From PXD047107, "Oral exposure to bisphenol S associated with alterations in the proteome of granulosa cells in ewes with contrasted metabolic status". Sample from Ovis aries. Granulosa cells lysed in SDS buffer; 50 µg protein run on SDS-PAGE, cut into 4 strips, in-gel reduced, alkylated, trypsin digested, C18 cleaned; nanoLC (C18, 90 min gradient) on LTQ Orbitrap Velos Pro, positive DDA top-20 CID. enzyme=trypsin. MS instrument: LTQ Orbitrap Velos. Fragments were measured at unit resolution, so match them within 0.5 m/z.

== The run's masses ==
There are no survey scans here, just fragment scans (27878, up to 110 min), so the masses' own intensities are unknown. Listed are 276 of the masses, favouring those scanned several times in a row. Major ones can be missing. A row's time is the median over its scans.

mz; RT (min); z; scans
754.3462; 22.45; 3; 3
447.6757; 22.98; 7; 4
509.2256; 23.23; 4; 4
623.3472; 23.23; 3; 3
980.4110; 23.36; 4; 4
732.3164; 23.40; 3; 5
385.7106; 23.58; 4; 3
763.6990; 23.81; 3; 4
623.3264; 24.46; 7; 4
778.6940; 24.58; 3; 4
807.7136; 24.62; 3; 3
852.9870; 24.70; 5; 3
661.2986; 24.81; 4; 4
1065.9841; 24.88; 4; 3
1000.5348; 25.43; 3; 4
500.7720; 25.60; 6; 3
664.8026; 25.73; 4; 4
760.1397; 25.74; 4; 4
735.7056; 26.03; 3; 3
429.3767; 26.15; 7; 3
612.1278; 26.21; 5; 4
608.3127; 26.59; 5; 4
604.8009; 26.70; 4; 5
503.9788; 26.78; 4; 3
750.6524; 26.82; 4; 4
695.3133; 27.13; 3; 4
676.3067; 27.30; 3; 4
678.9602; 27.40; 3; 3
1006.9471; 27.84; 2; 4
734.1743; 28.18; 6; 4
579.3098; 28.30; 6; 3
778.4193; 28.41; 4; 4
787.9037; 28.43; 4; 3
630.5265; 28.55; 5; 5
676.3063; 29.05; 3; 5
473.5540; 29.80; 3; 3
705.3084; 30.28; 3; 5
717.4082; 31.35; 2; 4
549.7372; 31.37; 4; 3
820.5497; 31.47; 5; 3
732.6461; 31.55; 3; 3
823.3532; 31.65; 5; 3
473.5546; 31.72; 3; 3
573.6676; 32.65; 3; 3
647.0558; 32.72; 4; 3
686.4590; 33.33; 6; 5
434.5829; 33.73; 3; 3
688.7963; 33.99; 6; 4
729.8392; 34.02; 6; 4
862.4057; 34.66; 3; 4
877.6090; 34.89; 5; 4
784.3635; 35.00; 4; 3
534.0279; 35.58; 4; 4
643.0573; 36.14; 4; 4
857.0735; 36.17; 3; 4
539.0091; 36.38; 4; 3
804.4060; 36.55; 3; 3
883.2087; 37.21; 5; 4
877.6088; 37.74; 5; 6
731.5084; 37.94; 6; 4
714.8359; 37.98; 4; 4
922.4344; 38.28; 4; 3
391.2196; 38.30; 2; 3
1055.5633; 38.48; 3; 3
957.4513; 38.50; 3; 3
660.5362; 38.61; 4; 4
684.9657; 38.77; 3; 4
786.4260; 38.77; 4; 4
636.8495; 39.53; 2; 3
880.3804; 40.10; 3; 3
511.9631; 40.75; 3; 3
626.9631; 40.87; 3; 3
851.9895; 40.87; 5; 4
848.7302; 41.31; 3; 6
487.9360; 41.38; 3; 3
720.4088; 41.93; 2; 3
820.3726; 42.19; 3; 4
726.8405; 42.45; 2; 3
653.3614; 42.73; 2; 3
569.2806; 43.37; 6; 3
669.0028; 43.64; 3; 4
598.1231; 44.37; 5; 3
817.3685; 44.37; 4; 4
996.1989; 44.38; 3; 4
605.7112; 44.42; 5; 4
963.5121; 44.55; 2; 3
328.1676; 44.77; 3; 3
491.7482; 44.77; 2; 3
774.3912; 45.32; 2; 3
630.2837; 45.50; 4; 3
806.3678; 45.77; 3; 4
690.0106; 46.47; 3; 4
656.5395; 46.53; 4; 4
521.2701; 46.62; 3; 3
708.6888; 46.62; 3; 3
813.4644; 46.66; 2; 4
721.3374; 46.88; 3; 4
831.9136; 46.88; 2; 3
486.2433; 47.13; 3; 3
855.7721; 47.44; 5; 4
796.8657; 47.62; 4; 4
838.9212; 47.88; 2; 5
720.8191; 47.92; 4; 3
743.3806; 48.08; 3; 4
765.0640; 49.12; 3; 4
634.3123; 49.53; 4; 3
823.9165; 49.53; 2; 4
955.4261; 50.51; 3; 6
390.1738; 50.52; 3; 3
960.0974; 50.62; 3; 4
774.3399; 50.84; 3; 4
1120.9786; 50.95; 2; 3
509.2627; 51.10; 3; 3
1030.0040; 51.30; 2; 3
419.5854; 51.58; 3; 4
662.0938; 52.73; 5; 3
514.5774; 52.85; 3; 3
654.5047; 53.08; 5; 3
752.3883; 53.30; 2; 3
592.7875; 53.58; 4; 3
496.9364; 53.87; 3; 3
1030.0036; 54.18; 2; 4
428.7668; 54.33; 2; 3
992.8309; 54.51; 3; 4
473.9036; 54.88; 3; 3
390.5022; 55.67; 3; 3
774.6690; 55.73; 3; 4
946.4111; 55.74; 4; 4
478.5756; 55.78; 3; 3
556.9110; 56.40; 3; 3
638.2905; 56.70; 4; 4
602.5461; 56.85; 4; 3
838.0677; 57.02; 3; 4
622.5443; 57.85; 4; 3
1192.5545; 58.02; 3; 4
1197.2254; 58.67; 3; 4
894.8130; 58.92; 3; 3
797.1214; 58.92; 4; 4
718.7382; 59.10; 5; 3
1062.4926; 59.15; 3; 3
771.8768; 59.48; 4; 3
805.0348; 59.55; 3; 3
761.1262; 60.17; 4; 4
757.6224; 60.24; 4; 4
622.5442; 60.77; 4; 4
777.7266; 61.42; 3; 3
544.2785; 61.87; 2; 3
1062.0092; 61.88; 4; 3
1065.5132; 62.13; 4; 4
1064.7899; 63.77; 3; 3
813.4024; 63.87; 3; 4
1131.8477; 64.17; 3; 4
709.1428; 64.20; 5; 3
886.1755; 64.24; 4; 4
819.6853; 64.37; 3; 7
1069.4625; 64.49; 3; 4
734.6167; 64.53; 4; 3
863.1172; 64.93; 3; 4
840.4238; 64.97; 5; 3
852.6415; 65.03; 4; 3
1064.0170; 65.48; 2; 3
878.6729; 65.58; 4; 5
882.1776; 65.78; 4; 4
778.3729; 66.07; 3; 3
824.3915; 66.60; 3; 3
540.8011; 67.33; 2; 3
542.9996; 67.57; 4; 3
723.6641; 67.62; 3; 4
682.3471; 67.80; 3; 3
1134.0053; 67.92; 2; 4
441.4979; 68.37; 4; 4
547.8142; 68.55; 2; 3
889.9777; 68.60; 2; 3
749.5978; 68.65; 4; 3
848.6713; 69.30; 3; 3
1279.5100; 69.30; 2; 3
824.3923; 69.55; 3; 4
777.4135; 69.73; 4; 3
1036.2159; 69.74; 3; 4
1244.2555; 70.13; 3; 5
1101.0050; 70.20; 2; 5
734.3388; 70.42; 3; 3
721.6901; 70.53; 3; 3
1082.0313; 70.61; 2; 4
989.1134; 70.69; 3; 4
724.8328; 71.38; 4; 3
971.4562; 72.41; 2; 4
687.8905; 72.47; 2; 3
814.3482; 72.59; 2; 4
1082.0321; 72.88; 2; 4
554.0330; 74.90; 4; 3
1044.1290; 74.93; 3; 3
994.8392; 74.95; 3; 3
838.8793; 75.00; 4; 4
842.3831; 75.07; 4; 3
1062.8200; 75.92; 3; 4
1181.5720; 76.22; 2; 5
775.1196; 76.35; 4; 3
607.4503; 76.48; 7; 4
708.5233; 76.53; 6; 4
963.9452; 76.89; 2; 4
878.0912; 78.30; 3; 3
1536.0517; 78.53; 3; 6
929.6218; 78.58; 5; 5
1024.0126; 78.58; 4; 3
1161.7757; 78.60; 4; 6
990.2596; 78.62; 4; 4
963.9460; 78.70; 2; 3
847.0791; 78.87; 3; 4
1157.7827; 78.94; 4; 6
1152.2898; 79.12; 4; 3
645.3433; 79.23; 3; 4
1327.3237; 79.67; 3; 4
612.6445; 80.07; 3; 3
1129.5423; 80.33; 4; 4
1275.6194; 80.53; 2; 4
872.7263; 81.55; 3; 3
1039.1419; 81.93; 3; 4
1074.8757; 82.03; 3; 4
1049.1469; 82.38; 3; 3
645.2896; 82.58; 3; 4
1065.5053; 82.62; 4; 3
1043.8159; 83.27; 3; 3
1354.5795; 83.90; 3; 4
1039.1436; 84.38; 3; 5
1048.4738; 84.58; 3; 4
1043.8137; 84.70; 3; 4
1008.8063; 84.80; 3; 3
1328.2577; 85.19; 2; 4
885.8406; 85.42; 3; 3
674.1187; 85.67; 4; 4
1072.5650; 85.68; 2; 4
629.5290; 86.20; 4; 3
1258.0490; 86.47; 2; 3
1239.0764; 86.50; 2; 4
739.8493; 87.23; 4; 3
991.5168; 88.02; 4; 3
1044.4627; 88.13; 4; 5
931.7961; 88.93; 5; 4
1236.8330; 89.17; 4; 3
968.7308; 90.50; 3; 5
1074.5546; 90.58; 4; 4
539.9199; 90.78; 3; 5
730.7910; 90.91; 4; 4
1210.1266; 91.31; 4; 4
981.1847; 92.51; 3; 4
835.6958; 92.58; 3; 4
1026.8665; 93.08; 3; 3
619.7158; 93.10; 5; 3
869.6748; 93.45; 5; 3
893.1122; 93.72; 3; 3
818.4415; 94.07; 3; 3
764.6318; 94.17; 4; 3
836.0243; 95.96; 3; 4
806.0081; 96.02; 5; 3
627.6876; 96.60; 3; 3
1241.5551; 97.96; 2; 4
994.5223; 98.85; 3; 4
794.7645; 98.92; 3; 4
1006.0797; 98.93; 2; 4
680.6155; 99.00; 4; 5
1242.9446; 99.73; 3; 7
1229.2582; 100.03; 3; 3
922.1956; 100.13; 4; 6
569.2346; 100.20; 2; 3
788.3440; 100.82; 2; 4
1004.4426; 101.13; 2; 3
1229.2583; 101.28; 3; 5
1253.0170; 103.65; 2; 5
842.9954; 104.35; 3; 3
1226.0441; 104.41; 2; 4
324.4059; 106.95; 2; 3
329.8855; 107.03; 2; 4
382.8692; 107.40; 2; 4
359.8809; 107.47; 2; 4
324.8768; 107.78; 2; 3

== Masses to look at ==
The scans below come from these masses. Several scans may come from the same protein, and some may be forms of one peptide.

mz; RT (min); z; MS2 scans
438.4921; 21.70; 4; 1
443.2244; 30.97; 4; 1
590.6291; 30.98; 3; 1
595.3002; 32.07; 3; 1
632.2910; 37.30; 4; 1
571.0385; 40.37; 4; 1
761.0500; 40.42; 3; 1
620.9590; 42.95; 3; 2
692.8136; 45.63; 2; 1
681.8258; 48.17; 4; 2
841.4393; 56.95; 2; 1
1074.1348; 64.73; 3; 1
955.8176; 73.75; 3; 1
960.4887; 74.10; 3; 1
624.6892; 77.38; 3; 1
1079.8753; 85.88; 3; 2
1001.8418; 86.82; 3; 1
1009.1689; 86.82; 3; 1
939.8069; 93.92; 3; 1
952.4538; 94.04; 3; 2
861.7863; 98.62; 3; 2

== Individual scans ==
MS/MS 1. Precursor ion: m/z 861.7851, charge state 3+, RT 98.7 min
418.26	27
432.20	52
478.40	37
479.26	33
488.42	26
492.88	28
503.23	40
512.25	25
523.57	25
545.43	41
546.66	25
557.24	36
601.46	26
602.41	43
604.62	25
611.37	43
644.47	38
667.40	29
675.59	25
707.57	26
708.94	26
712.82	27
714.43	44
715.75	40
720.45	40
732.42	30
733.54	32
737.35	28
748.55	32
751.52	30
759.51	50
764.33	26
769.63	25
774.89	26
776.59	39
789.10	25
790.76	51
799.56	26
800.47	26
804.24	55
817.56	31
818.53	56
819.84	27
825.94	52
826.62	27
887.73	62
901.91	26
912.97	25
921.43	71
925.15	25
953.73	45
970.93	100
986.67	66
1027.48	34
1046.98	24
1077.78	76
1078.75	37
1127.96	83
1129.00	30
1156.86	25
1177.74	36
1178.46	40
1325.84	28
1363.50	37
Peak assignments: y3 432.20, y4 545.43, y5 or b6 644.47, y6 759.51, b14-H2O²⁺ 790.76, b14²⁺ 799.56, y7 887.73, y15²⁺ 921.43, y16²⁺ or b17²⁺ 970.93, y8 986.67, y17²⁺ 1027.48, y18²⁺ 1077.78, b20²⁺ 1156.86, y20²⁺ 1177.74
Peptide call: QTVTTLVNLVETYLVQDVLC(cam)PR, carrying a sodium ion in place of a proton (+21.982 Da) at an undetermined site, 90%

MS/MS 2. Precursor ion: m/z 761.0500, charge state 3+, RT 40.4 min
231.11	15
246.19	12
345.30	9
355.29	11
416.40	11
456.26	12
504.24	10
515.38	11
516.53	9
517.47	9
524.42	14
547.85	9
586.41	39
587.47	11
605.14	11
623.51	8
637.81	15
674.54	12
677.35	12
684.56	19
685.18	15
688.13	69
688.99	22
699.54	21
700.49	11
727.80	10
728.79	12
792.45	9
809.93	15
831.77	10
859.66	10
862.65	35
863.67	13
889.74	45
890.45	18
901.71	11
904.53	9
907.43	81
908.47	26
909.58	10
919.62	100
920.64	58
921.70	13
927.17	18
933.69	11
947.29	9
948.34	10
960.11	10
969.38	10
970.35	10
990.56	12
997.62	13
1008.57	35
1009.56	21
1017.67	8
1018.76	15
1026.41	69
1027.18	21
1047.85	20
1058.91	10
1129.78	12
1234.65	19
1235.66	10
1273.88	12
Peak assignments: b2 231.11, y2 246.19, y3 345.30, y4 416.40, b5 504.24, y5 515.38, y10²⁺ 524.42, y6 586.41, y6+i 587.47, y12²⁺ 637.81, y13²⁺ 688.13, y7 699.54, y7+i 700.49, b7 792.45, y15²⁺ 809.93, y8 862.65, y8+i 863.67, y16²⁺ 889.74, b8-NH3 890.45, y9-H2O 901.71, b8 907.43, b8+i 908.47, y9 919.62, y9+i 920.64, b18-H2O²⁺ 960.11, b18²⁺ 969.38, y18²⁺ 997.62, b9 1008.57, b9+i 1009.56, b19²⁺ 1018.76, y19²⁺ 1026.41, y10 1047.85, b11 1234.65, b11+i 1235.66, y12 1273.88
Peptide call: TEGESC(cam)KN(deam)TPEKGYLAVAVVK, 98%

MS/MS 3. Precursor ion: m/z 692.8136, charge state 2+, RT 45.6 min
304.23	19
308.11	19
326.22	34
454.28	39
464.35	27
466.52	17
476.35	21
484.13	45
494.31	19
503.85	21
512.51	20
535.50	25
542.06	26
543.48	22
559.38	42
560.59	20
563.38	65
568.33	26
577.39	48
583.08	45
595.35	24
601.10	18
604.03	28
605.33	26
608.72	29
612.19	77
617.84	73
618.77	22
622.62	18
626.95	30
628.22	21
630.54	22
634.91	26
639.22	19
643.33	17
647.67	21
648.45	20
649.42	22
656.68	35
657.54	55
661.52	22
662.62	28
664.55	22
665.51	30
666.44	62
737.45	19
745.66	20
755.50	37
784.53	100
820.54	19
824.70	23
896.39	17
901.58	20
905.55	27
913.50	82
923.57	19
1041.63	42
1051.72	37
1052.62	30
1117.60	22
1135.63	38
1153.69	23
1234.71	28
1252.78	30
Peak assignments: b4-H2O 454.28, y5-NH3 595.35, b7-H2O 755.50, y7 784.53, b8 901.58, y8 913.50, y9 1041.63, b10-H2O 1135.63, b10 1153.69, b11-H2O 1234.71, b11 1252.78
Peptide call: ETLQETAQETVN with a sodium ion in place of a proton (+21.982 Da) (unlocalised), 90%

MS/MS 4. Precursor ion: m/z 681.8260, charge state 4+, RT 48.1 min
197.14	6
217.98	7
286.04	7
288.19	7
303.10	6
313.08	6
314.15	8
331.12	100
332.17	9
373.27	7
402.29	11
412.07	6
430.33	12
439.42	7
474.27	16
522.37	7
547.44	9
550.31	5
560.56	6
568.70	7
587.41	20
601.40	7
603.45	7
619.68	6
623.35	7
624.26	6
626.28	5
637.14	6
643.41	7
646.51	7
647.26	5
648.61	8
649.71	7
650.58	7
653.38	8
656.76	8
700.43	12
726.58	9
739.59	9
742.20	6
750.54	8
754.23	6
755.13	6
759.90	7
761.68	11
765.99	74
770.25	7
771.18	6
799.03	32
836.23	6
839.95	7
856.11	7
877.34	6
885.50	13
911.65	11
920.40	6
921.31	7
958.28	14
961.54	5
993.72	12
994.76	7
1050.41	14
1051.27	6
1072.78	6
Peak assignments: b2 217.98, a3 303.10, b3 331.12, y3 373.27, a4 402.29, b4 430.33, y4 474.27, y9²⁺ 547.44, b6 626.28, y6-NH3 or y18³⁺ 700.43, b7 739.59, y20³⁺ 765.99, y21³⁺ 799.03, y7 877.34, y16²⁺ 958.28, y17²⁺ 993.72, y18²⁺ 1050.41
Peptide call: C(cam)GLVPVLAENYKTEGESC(cam)KN(deam)TPEK, 85%; or C(cam)GLVPVLAEN(deam)YKTEGESC(cam)KNTPEK, 5%
The fragments leave the site open.

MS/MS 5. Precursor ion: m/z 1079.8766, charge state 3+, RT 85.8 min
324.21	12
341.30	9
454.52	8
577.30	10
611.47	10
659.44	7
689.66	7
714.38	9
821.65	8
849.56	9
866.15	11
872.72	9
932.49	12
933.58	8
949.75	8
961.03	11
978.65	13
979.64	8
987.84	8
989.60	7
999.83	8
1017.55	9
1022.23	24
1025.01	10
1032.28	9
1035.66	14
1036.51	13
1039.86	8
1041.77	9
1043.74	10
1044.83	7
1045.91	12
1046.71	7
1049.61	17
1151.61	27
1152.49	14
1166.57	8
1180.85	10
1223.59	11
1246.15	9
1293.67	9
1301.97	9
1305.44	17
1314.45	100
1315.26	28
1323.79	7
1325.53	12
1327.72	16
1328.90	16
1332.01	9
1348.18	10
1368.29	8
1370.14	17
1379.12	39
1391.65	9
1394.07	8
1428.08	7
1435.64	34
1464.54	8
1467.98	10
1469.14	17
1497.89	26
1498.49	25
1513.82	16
Peak assignments: a4 341.30, b6 611.47, b8 821.65, y8 or y15²⁺ 849.56, y9 978.65, y9+i 979.64, y20²⁺ 1151.61, y23²⁺ 1314.45, y12 1327.72, y12+i 1328.90, y24²⁺ 1379.12, b25²⁺ 1391.65, y25²⁺ 1435.64, b27²⁺ 1497.89
Peptide call: VIGVLEPLDPENYTKLEFSDETFGSNVPK, 90%

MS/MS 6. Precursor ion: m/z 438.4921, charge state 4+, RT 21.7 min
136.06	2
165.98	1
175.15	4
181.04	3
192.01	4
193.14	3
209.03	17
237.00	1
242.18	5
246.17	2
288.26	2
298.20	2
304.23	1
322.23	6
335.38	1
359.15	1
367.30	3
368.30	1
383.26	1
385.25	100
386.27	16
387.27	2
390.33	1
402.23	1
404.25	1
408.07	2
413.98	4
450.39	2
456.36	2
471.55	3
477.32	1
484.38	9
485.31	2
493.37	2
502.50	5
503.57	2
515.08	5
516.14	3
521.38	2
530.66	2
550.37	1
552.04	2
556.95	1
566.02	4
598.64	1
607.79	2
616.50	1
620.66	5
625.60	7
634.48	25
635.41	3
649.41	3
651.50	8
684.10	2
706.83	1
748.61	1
Peak assignments: y1 175.15, a2 181.04, b2 209.03, y2 288.26, b3 322.23, y3-H2O 367.30, y3 385.25, y3+i 386.27, y4 484.38, y4+i 485.31, y9²⁺ 502.50, b11²⁺ 566.02, b12²⁺ 634.48, b6 649.41, y12²⁺ 651.50, b13²⁺ 684.10
Peptide call: AHLQAQVHTGSHVPLR, 99%

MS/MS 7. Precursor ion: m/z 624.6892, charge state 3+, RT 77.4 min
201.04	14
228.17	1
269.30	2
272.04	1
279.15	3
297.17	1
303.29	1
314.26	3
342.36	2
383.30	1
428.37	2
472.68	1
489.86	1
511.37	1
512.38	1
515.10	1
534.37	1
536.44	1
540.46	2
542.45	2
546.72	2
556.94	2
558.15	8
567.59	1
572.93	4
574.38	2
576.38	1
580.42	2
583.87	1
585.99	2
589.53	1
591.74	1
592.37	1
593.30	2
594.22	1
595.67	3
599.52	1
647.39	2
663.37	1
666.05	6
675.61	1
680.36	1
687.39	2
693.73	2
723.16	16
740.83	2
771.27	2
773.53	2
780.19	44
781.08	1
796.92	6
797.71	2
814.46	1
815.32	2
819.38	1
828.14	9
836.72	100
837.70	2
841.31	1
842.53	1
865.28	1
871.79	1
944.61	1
Peak assignments: b2 201.04, b3 314.26, y15³⁺ 558.15, y10²⁺ 572.93, b11²⁺ 585.99, y12²⁺ 666.05, y13²⁺ 723.16, y14²⁺ 780.19, y15²⁺ 836.72
Peptide call: SLLNNSVVTELQSALRK, 99%

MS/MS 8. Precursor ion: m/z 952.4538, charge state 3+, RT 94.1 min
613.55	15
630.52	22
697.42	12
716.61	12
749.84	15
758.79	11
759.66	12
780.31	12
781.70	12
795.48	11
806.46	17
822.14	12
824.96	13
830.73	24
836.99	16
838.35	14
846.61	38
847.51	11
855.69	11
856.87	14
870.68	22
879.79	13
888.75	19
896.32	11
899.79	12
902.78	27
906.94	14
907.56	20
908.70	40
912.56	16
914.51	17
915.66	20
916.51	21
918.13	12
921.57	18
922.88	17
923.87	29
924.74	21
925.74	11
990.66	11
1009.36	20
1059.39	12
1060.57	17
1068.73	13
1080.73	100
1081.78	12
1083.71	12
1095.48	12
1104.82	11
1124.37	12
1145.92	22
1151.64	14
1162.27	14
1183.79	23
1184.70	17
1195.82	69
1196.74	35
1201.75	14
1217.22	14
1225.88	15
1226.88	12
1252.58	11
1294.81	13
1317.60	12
Peak assignments: y6 630.52, y13²⁺ 716.61, y7 759.66, b15²⁺ 781.70, y16²⁺ 836.99, y8 846.61, y8+i 847.51, b17²⁺ 888.75, y9-H2O 915.66, y10 1080.73, y10+i 1081.78, y20²⁺ 1083.71, y11 1195.82, y12 1294.81
Peptide call: DGSGFLINLIDSPGHVDFSSEVTAALR + a calcium ion in place of two protons (+37.947 Da) (site open), 40%

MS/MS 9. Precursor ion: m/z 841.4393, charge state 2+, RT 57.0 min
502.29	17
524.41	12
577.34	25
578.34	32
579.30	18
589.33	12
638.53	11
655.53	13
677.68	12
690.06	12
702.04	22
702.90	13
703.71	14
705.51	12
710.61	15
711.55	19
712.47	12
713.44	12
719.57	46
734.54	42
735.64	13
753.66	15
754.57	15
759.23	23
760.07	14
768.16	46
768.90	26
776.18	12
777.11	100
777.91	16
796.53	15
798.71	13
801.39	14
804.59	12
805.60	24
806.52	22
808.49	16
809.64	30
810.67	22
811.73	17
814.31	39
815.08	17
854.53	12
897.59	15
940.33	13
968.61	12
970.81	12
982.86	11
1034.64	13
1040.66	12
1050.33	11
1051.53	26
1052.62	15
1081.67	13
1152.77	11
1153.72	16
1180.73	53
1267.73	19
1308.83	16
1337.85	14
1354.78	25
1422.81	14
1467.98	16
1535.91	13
Peak assignments: b5 or y4 502.29, b6 589.33, y13²⁺ 734.54, b8 854.53, b9 968.61, b10 1081.67, y10 1180.73, y11 1267.73, b12 1308.83, y12 1354.78, b13 1422.81, y13 1467.98, b14 1535.91
Peptide call: TIISSSNENLVQNLK with a sodium ion in place of a proton (+21.982 Da) (unlocalised), 90%

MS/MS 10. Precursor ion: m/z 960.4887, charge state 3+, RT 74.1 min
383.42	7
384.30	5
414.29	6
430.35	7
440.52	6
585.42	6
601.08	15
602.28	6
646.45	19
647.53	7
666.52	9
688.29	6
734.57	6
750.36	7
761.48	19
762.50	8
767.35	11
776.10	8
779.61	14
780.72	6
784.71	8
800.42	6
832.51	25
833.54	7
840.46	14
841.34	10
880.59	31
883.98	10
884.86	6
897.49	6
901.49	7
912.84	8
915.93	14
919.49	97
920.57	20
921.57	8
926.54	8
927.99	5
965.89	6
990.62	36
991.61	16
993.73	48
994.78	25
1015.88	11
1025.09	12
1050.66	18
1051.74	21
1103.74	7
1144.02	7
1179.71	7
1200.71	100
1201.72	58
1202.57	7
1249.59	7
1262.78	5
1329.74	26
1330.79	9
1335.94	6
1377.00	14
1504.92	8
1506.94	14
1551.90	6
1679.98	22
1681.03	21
Peak assignments: b3 383.42, y4 430.35, y12²⁺ 601.08, y6 646.45, y6+i 647.53, b6 666.52, y7 761.48, b14²⁺ 776.10, b7 779.61, b7+i 780.72, y8 832.51, y8+i 833.54, b15²⁺ 840.46, b8 880.59, y9-H2O 901.49, y9 919.49, y9+i 920.57, y10 990.62, y10+i 991.61, b9 993.73, b9+i 994.78, b19-H2O²⁺ 1015.88, b10 1050.66, y11 1103.74, y12 1200.71, y12+i 1201.72, b12 1262.78, y13 1329.74, y13+i 1330.79, b15 1679.98, b15+i 1681.03
Peptide call: LIRPADLTLGPDNC(pam)EPLASADTDGVVR, 90%

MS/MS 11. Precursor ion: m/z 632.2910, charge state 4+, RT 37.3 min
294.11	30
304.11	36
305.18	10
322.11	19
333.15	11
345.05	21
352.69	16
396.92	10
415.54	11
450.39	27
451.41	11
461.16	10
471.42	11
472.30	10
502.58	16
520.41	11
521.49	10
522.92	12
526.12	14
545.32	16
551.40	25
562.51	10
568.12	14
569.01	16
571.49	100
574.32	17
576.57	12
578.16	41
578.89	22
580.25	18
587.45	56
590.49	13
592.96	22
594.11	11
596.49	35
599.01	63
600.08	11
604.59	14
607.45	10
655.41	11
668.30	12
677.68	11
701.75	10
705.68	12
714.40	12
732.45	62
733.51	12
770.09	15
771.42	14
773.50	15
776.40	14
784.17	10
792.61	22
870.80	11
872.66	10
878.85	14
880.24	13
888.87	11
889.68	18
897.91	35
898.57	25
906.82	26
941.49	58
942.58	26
Peak assignments: y2 322.11, b8²⁺ 415.54, y4 450.39, y4+i 451.41, y5 551.40, y6 714.40, b7 732.45, b7+i 733.51, y7 771.42, y13²⁺ 792.61, y15²⁺ 897.91
Peptide call: GTGKEC(cam)VPNSNERYYGYTGAFR, 90%

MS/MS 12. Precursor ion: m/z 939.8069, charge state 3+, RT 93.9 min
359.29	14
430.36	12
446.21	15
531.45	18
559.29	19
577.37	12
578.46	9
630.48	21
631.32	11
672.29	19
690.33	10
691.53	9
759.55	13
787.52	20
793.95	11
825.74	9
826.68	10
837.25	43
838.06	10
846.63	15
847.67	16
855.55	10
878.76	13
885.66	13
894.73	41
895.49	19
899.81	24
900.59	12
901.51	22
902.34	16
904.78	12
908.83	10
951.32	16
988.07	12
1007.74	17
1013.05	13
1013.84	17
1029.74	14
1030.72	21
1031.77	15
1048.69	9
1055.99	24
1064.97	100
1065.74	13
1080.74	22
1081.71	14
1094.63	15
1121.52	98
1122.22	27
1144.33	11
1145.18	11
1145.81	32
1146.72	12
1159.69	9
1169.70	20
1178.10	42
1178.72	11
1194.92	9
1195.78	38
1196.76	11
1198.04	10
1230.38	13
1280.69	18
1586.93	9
Peak assignments: y3 359.29, y4 430.36, b5-H2O 446.21, y5 531.45, b6 577.37, y6 630.48, y6+i 631.32, y7 759.55, b8-NH3 787.52, y16²⁺ 837.25, y8 846.63, y17²⁺ 894.73, y18²⁺ 951.32, y19²⁺ 1007.74, b10 1030.72, b10+i 1031.77, y20²⁺ 1064.97, y10 1080.74, y10+i 1081.71, b21²⁺ 1094.63, y21²⁺ 1121.52, b22²⁺ 1144.33, b11 1145.81, b11+i 1146.72, y22²⁺ 1178.10, y11-NH3 1178.72, b23²⁺ 1194.92, y11 1195.78, y11+i 1196.76, b24²⁺ 1230.38
Peptide call: DGSGFLINLIDSPGHVDFSSEVTAALR, 99%

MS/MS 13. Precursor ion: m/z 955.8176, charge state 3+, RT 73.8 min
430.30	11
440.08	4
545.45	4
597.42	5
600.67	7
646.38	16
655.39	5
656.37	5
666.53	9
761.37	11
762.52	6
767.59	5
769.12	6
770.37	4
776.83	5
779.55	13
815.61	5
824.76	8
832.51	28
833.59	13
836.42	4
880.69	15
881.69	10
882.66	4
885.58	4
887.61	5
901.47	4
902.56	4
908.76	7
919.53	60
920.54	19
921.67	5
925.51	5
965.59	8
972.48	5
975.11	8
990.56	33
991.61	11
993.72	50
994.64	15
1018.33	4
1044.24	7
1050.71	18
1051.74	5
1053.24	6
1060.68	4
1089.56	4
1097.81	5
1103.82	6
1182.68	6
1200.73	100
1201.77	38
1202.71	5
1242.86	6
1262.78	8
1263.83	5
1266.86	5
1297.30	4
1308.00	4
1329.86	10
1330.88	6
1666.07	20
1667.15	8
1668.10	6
Against scan 10, the neutral mass is about 14.01 Da lighter. Recurring here: that scan's y4, y6, y7, y8, y9, y10, y12 and y13. Shifted by that mass, divided by the ion's charge: that scan's b14²⁺ to 769.12, b15 to 1666.07.
Peak assignments: y4 430.30, y5 545.45, y6 646.38, y13-H2O²⁺ 656.37, b6 666.53, y7 761.37, b14²⁺ 769.12, b7 779.55, b15-H2O²⁺ 824.76, y8 832.51, b8 880.69, b8+i 881.69, y9-H2O 901.47, y9-NH3 902.56, y17²⁺ 908.76, y9 919.53, y9+i 920.54, y10-H2O 972.48, y10 990.56, y10+i 991.61, b9 or y19²⁺ 993.72, b10 1050.71, b10+i 1051.74, b20²⁺ 1053.24, y12-H2O 1182.68, y12 1200.73, y12+i 1201.77, b12 1262.78, b12+i 1263.83, y13 1329.86, y13+i 1330.88, b15 1666.07, b15+i 1667.15
Peptide call: LIRPADLTLGPDNC(cam)EPLASADTDGVVR, 99%

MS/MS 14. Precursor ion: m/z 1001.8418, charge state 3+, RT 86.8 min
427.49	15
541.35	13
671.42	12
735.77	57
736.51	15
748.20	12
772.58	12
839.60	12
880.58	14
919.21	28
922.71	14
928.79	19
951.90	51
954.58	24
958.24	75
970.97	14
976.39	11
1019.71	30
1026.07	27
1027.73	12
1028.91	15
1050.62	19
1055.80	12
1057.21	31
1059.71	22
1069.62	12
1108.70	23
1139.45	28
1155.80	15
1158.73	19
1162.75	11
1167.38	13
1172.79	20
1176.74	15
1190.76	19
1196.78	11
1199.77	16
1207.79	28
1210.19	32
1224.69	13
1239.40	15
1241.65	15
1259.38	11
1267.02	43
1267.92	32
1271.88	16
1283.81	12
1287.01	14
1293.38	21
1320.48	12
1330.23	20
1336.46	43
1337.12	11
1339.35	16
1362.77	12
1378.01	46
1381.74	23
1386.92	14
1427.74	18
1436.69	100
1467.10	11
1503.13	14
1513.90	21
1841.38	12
Peak assignments: y9 1019.71, b19²⁺ 1057.21, b10 1059.71, b11 1158.73, b22²⁺ 1207.79, b23²⁺ 1271.88, b24²⁺ 1336.46, y12 1362.77, b25-H2O²⁺ 1378.01, b26²⁺ 1436.69, b14 1513.90
Peptide call: TIISSSNENLVQNLKETLQETAQETVN, 90%

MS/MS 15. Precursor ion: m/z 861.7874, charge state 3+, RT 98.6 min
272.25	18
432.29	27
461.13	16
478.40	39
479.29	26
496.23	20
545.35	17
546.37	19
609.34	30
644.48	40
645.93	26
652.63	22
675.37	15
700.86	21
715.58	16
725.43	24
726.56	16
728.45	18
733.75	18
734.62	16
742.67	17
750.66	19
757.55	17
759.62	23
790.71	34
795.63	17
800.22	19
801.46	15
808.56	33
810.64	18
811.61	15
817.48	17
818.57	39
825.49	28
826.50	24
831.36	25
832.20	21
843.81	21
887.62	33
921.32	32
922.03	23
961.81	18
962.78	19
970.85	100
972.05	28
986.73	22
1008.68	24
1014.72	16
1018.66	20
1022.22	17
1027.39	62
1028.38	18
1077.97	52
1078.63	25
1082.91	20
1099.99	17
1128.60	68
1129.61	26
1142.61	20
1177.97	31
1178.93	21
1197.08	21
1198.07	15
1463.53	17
The same precursor as scan 1 and at about the same time. The peaks in common include that scan's y4, y6, y7, y8, y15²⁺, y17²⁺, y18²⁺ and y20²⁺.
Peak assignments: y2 272.25, y3 432.29, y4 545.35, y5 or b6 644.48, b12-H2O²⁺ 652.63, a7 715.58, b7-H2O 725.43, y6 759.62, b14-H2O²⁺ 790.71, y7 887.62, y15²⁺ 921.32, b17-H2O²⁺ or y16-H2O²⁺ 961.81, y16²⁺ or b17²⁺ 970.85, y8 986.73, y17²⁺ 1027.39, y18²⁺ 1077.97, y20²⁺ 1177.97
Peptide call: QTVTTLVNLVETYLVQDVLC(cam)PR plus a sodium ion in place of a proton (+21.982 Da), site not determined, 90%

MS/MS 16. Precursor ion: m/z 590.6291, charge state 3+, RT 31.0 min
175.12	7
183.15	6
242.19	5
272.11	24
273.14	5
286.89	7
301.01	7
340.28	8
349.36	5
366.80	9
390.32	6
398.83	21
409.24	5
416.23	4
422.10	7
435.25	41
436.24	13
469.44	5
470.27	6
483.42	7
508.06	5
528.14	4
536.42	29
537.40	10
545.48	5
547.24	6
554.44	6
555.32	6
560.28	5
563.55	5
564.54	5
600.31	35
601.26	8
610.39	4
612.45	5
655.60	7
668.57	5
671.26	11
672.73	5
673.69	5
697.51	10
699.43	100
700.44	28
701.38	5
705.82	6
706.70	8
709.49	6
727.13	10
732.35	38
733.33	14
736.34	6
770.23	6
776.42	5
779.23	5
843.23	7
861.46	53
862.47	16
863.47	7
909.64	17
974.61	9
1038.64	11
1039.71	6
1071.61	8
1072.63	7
Peak assignments: y1 175.12, y2 272.11, y5²⁺ 366.80, b7²⁺ 398.83, y3 435.25, y3+i 436.24, y8²⁺ 536.42, y4-H2O 554.44, y4-NH3 555.32, b11²⁺ 668.57, b6 699.43, b6+i 700.44, y5 732.35, y5+i 733.33, y6 861.46, y6+i 862.47, b8 909.64, y7 974.61, b9 1038.64, b9+i 1039.71, y8 1071.61, y8+i 1072.63
Peptide call: TNRVEVPIEC(cam)HYPR, 99%

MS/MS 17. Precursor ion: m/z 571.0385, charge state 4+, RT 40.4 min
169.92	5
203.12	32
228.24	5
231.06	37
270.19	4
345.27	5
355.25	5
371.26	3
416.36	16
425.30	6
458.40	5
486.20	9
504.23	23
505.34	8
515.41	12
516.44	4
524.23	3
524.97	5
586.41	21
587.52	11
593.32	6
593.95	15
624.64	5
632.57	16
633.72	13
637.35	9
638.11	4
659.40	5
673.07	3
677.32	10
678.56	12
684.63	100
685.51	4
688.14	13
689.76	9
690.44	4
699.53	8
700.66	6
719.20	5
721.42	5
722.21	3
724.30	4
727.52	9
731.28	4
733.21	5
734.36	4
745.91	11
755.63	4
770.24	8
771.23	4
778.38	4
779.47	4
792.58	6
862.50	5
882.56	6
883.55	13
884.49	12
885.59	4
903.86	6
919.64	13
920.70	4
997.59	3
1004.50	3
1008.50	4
The same neutral mass as scan 2, in a different charge state and at about the same time. Recurring here: scan 2's y5, y6, y7, y8, y9, y12²⁺, y13²⁺ and y18²⁺.
Peak assignments: a2 203.12, y2-H2O 228.24, b2 231.06, b3-H2O 270.19, y3 345.27, y4 416.36, b5-H2O 486.20, b5 504.23, b5+i 505.34, y5 515.41, y5+i 516.44, y6 586.41, y12²⁺ 637.35, y19³⁺ 684.63, y13²⁺ 688.14, y7 699.53, y20³⁺ 727.52, y14²⁺ 745.91, y8 862.50, y9 919.64, y9+i 920.70, y18²⁺ 997.59, b9 1008.50
Peptide call: TEGESC(cam)KN(deam)TPEKGYLAVAVVK, 95%

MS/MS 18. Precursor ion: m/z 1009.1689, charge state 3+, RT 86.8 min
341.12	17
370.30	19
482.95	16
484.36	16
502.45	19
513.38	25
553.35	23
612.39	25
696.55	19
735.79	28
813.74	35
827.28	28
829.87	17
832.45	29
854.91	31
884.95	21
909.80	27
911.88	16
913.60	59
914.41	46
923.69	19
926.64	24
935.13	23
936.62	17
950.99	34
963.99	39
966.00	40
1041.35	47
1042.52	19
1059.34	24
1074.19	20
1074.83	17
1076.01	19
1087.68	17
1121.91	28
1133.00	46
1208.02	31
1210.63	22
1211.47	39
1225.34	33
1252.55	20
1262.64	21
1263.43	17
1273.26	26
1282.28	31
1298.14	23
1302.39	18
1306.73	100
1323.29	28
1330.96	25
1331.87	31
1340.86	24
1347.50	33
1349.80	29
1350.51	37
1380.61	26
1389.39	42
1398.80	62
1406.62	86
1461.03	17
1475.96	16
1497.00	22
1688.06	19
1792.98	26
Compared with scan 14, this peptide measures about 21.98 Da heavier. The peaks in common include scan 14's b22²⁺. Moved by the same mass, divided by the ion's charge: scan 14's b24²⁺ to 1347.50, y9 to 1041.35.
Peak assignments: y4 or b5-H2O 484.36, b5 502.45, y5 612.39, y14²⁺ 813.74, b8 832.45, y8 913.60, b17²⁺ 936.62, y9 1041.35, y9+i 1042.52, b20²⁺ 1121.91, b22²⁺ 1208.02, y22²⁺ or b23-H2O²⁺ 1262.64, y24-H2O²⁺ 1340.86, b24²⁺ 1347.50, y24²⁺ 1349.80, y25²⁺ 1406.62
Peptide call: TIISSSNENLVQNLKETLQETAQETVN with a sodium ion in place of a proton (+21.982 Da); the site is not settled, 90%

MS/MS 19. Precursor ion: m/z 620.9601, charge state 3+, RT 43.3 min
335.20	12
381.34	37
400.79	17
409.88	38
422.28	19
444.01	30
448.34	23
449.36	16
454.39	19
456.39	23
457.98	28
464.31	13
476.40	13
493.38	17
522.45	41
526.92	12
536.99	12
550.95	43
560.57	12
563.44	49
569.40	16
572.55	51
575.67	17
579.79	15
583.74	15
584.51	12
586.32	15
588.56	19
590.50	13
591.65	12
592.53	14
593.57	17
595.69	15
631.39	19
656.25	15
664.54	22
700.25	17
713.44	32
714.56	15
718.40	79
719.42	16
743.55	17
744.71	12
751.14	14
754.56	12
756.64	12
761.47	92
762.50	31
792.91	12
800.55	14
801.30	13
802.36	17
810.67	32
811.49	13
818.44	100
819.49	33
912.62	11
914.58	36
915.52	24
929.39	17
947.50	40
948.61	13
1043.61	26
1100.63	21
Peak assignments: y2 335.20, y6²⁺ 381.34, y7²⁺ 409.88, y3 448.34, b8²⁺ 457.98, b9²⁺ 522.45, b10²⁺ 550.95, y4 563.44, y10²⁺ 572.55, b11-H2O²⁺ 590.50, b5 631.39, y5 664.54, b6 718.40, b6+i 719.42, y6 761.47, y6+i 762.50, y7 818.44, y7+i 819.49, b8 914.58, b8+i 915.52, y8 947.50, y8+i 948.61, b9 1043.61, b10 1100.63
Peptide call: SSNRWSPVEGPTDIC(cam)R, 99%

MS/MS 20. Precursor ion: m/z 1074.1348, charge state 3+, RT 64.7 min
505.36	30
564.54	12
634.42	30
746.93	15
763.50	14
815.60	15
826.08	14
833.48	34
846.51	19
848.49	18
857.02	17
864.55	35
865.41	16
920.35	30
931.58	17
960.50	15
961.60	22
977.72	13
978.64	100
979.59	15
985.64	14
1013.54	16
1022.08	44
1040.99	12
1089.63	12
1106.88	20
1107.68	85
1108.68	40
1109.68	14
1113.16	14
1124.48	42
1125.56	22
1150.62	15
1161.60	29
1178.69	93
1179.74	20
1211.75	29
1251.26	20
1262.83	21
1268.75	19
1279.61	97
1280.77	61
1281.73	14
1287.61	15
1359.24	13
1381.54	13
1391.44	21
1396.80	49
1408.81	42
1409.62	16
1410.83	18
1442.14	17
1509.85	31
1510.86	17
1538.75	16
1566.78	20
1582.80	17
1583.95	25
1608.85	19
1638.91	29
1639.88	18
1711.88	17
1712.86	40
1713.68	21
Peak assignments: b4 or y4 505.36, y5 634.42, y6 763.50, y7-H2O 846.51, y7 864.55, y7+i 865.41, y8 978.64, y8+i 979.59, b18²⁺ 1022.08, y9-H2O 1089.63, y9 1107.68, y9+i 1108.68, b20-H2O²⁺ 1113.16, y10-NH3 1161.60, y10 1178.69, y10+i 1179.74, y11 1279.61, y12 1408.81, y12+i 1409.62, b13 1410.83
Peptide call: TKC(cam)DRWSGFSGGAIEC(cam)ETAENTEEC(pam)IAK, 35%

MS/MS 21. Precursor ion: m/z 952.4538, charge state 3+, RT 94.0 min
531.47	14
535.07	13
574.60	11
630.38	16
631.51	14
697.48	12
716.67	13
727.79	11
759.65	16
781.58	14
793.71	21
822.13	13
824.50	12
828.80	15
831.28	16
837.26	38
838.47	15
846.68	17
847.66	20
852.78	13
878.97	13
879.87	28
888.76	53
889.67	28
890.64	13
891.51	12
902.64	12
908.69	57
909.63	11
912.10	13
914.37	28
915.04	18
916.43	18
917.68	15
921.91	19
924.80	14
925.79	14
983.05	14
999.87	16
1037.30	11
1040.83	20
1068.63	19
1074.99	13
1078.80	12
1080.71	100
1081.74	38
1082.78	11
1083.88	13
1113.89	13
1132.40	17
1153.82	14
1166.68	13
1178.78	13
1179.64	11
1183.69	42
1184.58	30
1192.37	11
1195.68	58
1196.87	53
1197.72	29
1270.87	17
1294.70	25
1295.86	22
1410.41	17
Peak assignments: no assignments
Peptide call: unknown

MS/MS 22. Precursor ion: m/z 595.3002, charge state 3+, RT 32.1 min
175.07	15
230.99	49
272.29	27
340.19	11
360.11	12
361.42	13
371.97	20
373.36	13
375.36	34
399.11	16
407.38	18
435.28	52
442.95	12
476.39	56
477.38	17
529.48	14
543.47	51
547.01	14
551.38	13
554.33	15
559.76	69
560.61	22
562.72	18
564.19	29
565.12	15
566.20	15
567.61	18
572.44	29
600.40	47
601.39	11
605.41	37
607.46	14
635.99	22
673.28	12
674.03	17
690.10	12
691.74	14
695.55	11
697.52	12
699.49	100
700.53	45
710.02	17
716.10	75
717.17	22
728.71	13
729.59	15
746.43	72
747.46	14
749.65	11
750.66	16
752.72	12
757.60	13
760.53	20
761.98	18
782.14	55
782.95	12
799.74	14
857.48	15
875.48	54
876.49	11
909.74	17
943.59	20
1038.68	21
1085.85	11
Compared with scan 16, the neutral mass is about 14.01 Da heavier. Recurring here: that scan's b6, b7²⁺, b8, b9, y1, y2 and y3. Moved by the same mass, divided by the ion's charge: that scan's y5 to 746.43, y6 to 875.48, y8²⁺ to 543.47.
Peak assignments: y1 175.07, y2 272.29, b7²⁺ 399.11, y3 435.28, y8²⁺ 543.47, y4-H2O 554.33, y4 or a5 572.44, b5 600.40, b5+i 601.39, b6 699.49, b6+i 700.53, y5 746.43, y5+i 747.46, y6-H2O 857.48, y6 875.48, y6+i 876.49, b8 909.74, b9 1038.68
Peptide call: TNRVEVPIEC(pam)HYPR, 90%

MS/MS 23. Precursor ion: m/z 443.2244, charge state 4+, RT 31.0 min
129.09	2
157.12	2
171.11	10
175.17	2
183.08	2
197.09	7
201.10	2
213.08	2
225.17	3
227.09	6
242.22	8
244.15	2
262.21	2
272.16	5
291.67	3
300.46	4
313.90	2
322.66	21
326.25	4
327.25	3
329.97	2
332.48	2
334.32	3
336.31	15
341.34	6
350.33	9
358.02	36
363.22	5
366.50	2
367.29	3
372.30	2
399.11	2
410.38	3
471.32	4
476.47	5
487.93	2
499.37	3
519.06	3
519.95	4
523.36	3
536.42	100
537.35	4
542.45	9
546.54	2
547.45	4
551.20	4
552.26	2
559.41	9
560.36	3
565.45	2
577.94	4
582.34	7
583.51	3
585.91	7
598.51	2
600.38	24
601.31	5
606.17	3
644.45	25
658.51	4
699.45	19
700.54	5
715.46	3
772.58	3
The same neutral mass as scan 16, at another charge and at about the same time. Shared peaks include that scan's b6, y1, y2 and y8²⁺.
Peak assignments: y1 175.17, y2 272.16, b6²⁺ 350.33, y8³⁺ 358.02, b3 372.30, b4 471.32, y8²⁺ 536.42, b5 600.38, b5+i 601.31, b6 699.45, b6+i 700.54
Peptide call: TNRVEVPIEC(cam)HYPR, 99%

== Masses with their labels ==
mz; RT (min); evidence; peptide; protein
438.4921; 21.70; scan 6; AHLQAQVHTGSHVPLR; Zona pellucida sperm-binding protein 3 (A0A836CQP4)
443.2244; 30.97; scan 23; TNRVEVPIEC(cam)HYPR; Zona pellucida sperm-binding protein 3 (A0A836CQP4)
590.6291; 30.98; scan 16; TNRVEVPIEC(cam)HYPR; Zona pellucida sperm-binding protein 3 (A0A836CQP4)
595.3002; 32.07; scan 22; TNRVEVPIEC(pam)HYPR; Zona pellucida sperm-binding protein 3 (A0A836CQP4)
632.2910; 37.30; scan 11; GTGKEC(cam)VPNSNERYYGYTGAFR; TF of Bos taurus, a contaminant
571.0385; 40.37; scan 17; TEGESC(cam)KN(deam)TPEKGYLAVAVVK; TF of Bos taurus, a contaminant
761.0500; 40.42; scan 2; TEGESC(cam)KN(deam)TPEKGYLAVAVVK; TF of Bos taurus, a contaminant
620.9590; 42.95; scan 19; SSNRWSPVEGPTDIC(cam)R; Zona pellucida sperm-binding protein 3 (A0A836CQP4)
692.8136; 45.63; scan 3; ETLQETAQETVN plus a sodium ion in place of a proton (+21.982 Da), site not determined; Uncharacterized protein (A0AC11D390)
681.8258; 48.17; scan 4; C(cam)GLVPVLAENYKTEGESC(cam)KN(deam)TPEK (site uncertain); TF of Bos taurus, a contaminant
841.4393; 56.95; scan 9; TIISSSNENLVQNLK with a sodium ion in place of a proton (+21.982 Da); the site is not settled; Uncharacterized protein (A0AC11D390)
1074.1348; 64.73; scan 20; TKC(cam)DRWSGFSGGAIEC(cam)ETAENTEEC(pam)IAK (only a guess); TF of Bos taurus, a contaminant, if the peptide is right
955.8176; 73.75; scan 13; LIRPADLTLGPDNC(cam)EPLASADTDGVVR; Zona pellucida sperm-binding protein 3 (A0A836CQP4)
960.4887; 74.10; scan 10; LIRPADLTLGPDNC(pam)EPLASADTDGVVR; Zona pellucida sperm-binding protein 3 (A0A836CQP4)
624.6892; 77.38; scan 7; SLLNNSVVTELQSALRK; Uncharacterized protein (A0AC11D390)
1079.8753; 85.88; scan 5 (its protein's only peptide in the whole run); VIGVLEPLDPENYTKLEFSDETFGSNVPK; GFM1 (rests on one peptide)
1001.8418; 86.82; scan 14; TIISSSNENLVQNLKETLQETAQETVN; Uncharacterized protein (A0AC11D390)
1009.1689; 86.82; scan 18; TIISSSNENLVQNLKETLQETAQETVN and a sodium ion in place of a proton (+21.982 Da), position not fixed by the fragments; Uncharacterized protein (A0AC11D390)
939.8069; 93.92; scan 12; DGSGFLINLIDSPGHVDFSSEVTAALR; EEF2
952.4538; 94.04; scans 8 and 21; DGSGFLINLIDSPGHVDFSSEVTAALR + a calcium ion in place of two protons (+37.947 Da) (site open) (only a guess); EEF2, if the peptide is right
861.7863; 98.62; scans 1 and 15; QTVTTLVNLVETYLVQDVLC(cam)PR plus a sodium ion in place of a proton (+21.982 Da), site not determined; Uncharacterized protein (A0AC11D390)

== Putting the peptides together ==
- Scans 1, 3, 7, 9, 14, 15 and 18: 5 peptides of Uncharacterized protein (LOC114117619, A0AC11D390). These scans cover residues 89-105, 278-299 and 302-328 of its 328 residues.
- Scans 2, 4, 11 and 17: 3 peptides of Serotransferrin (TF, Q29443, Bos taurus), a common contaminant. These scans cover residues 424-456 and 527-548 of its 704 residues. Scan 20 may belong here too.
- Scans 6, 10, 13, 16, 19, 22 and 23: 4 peptides of Zona pellucida sperm-binding protein 3 (JEQ12_012629, A0A836CQP4). These scans cover residues 64-90, 130-143, 195-210 and 304-319 of its 1039 residues.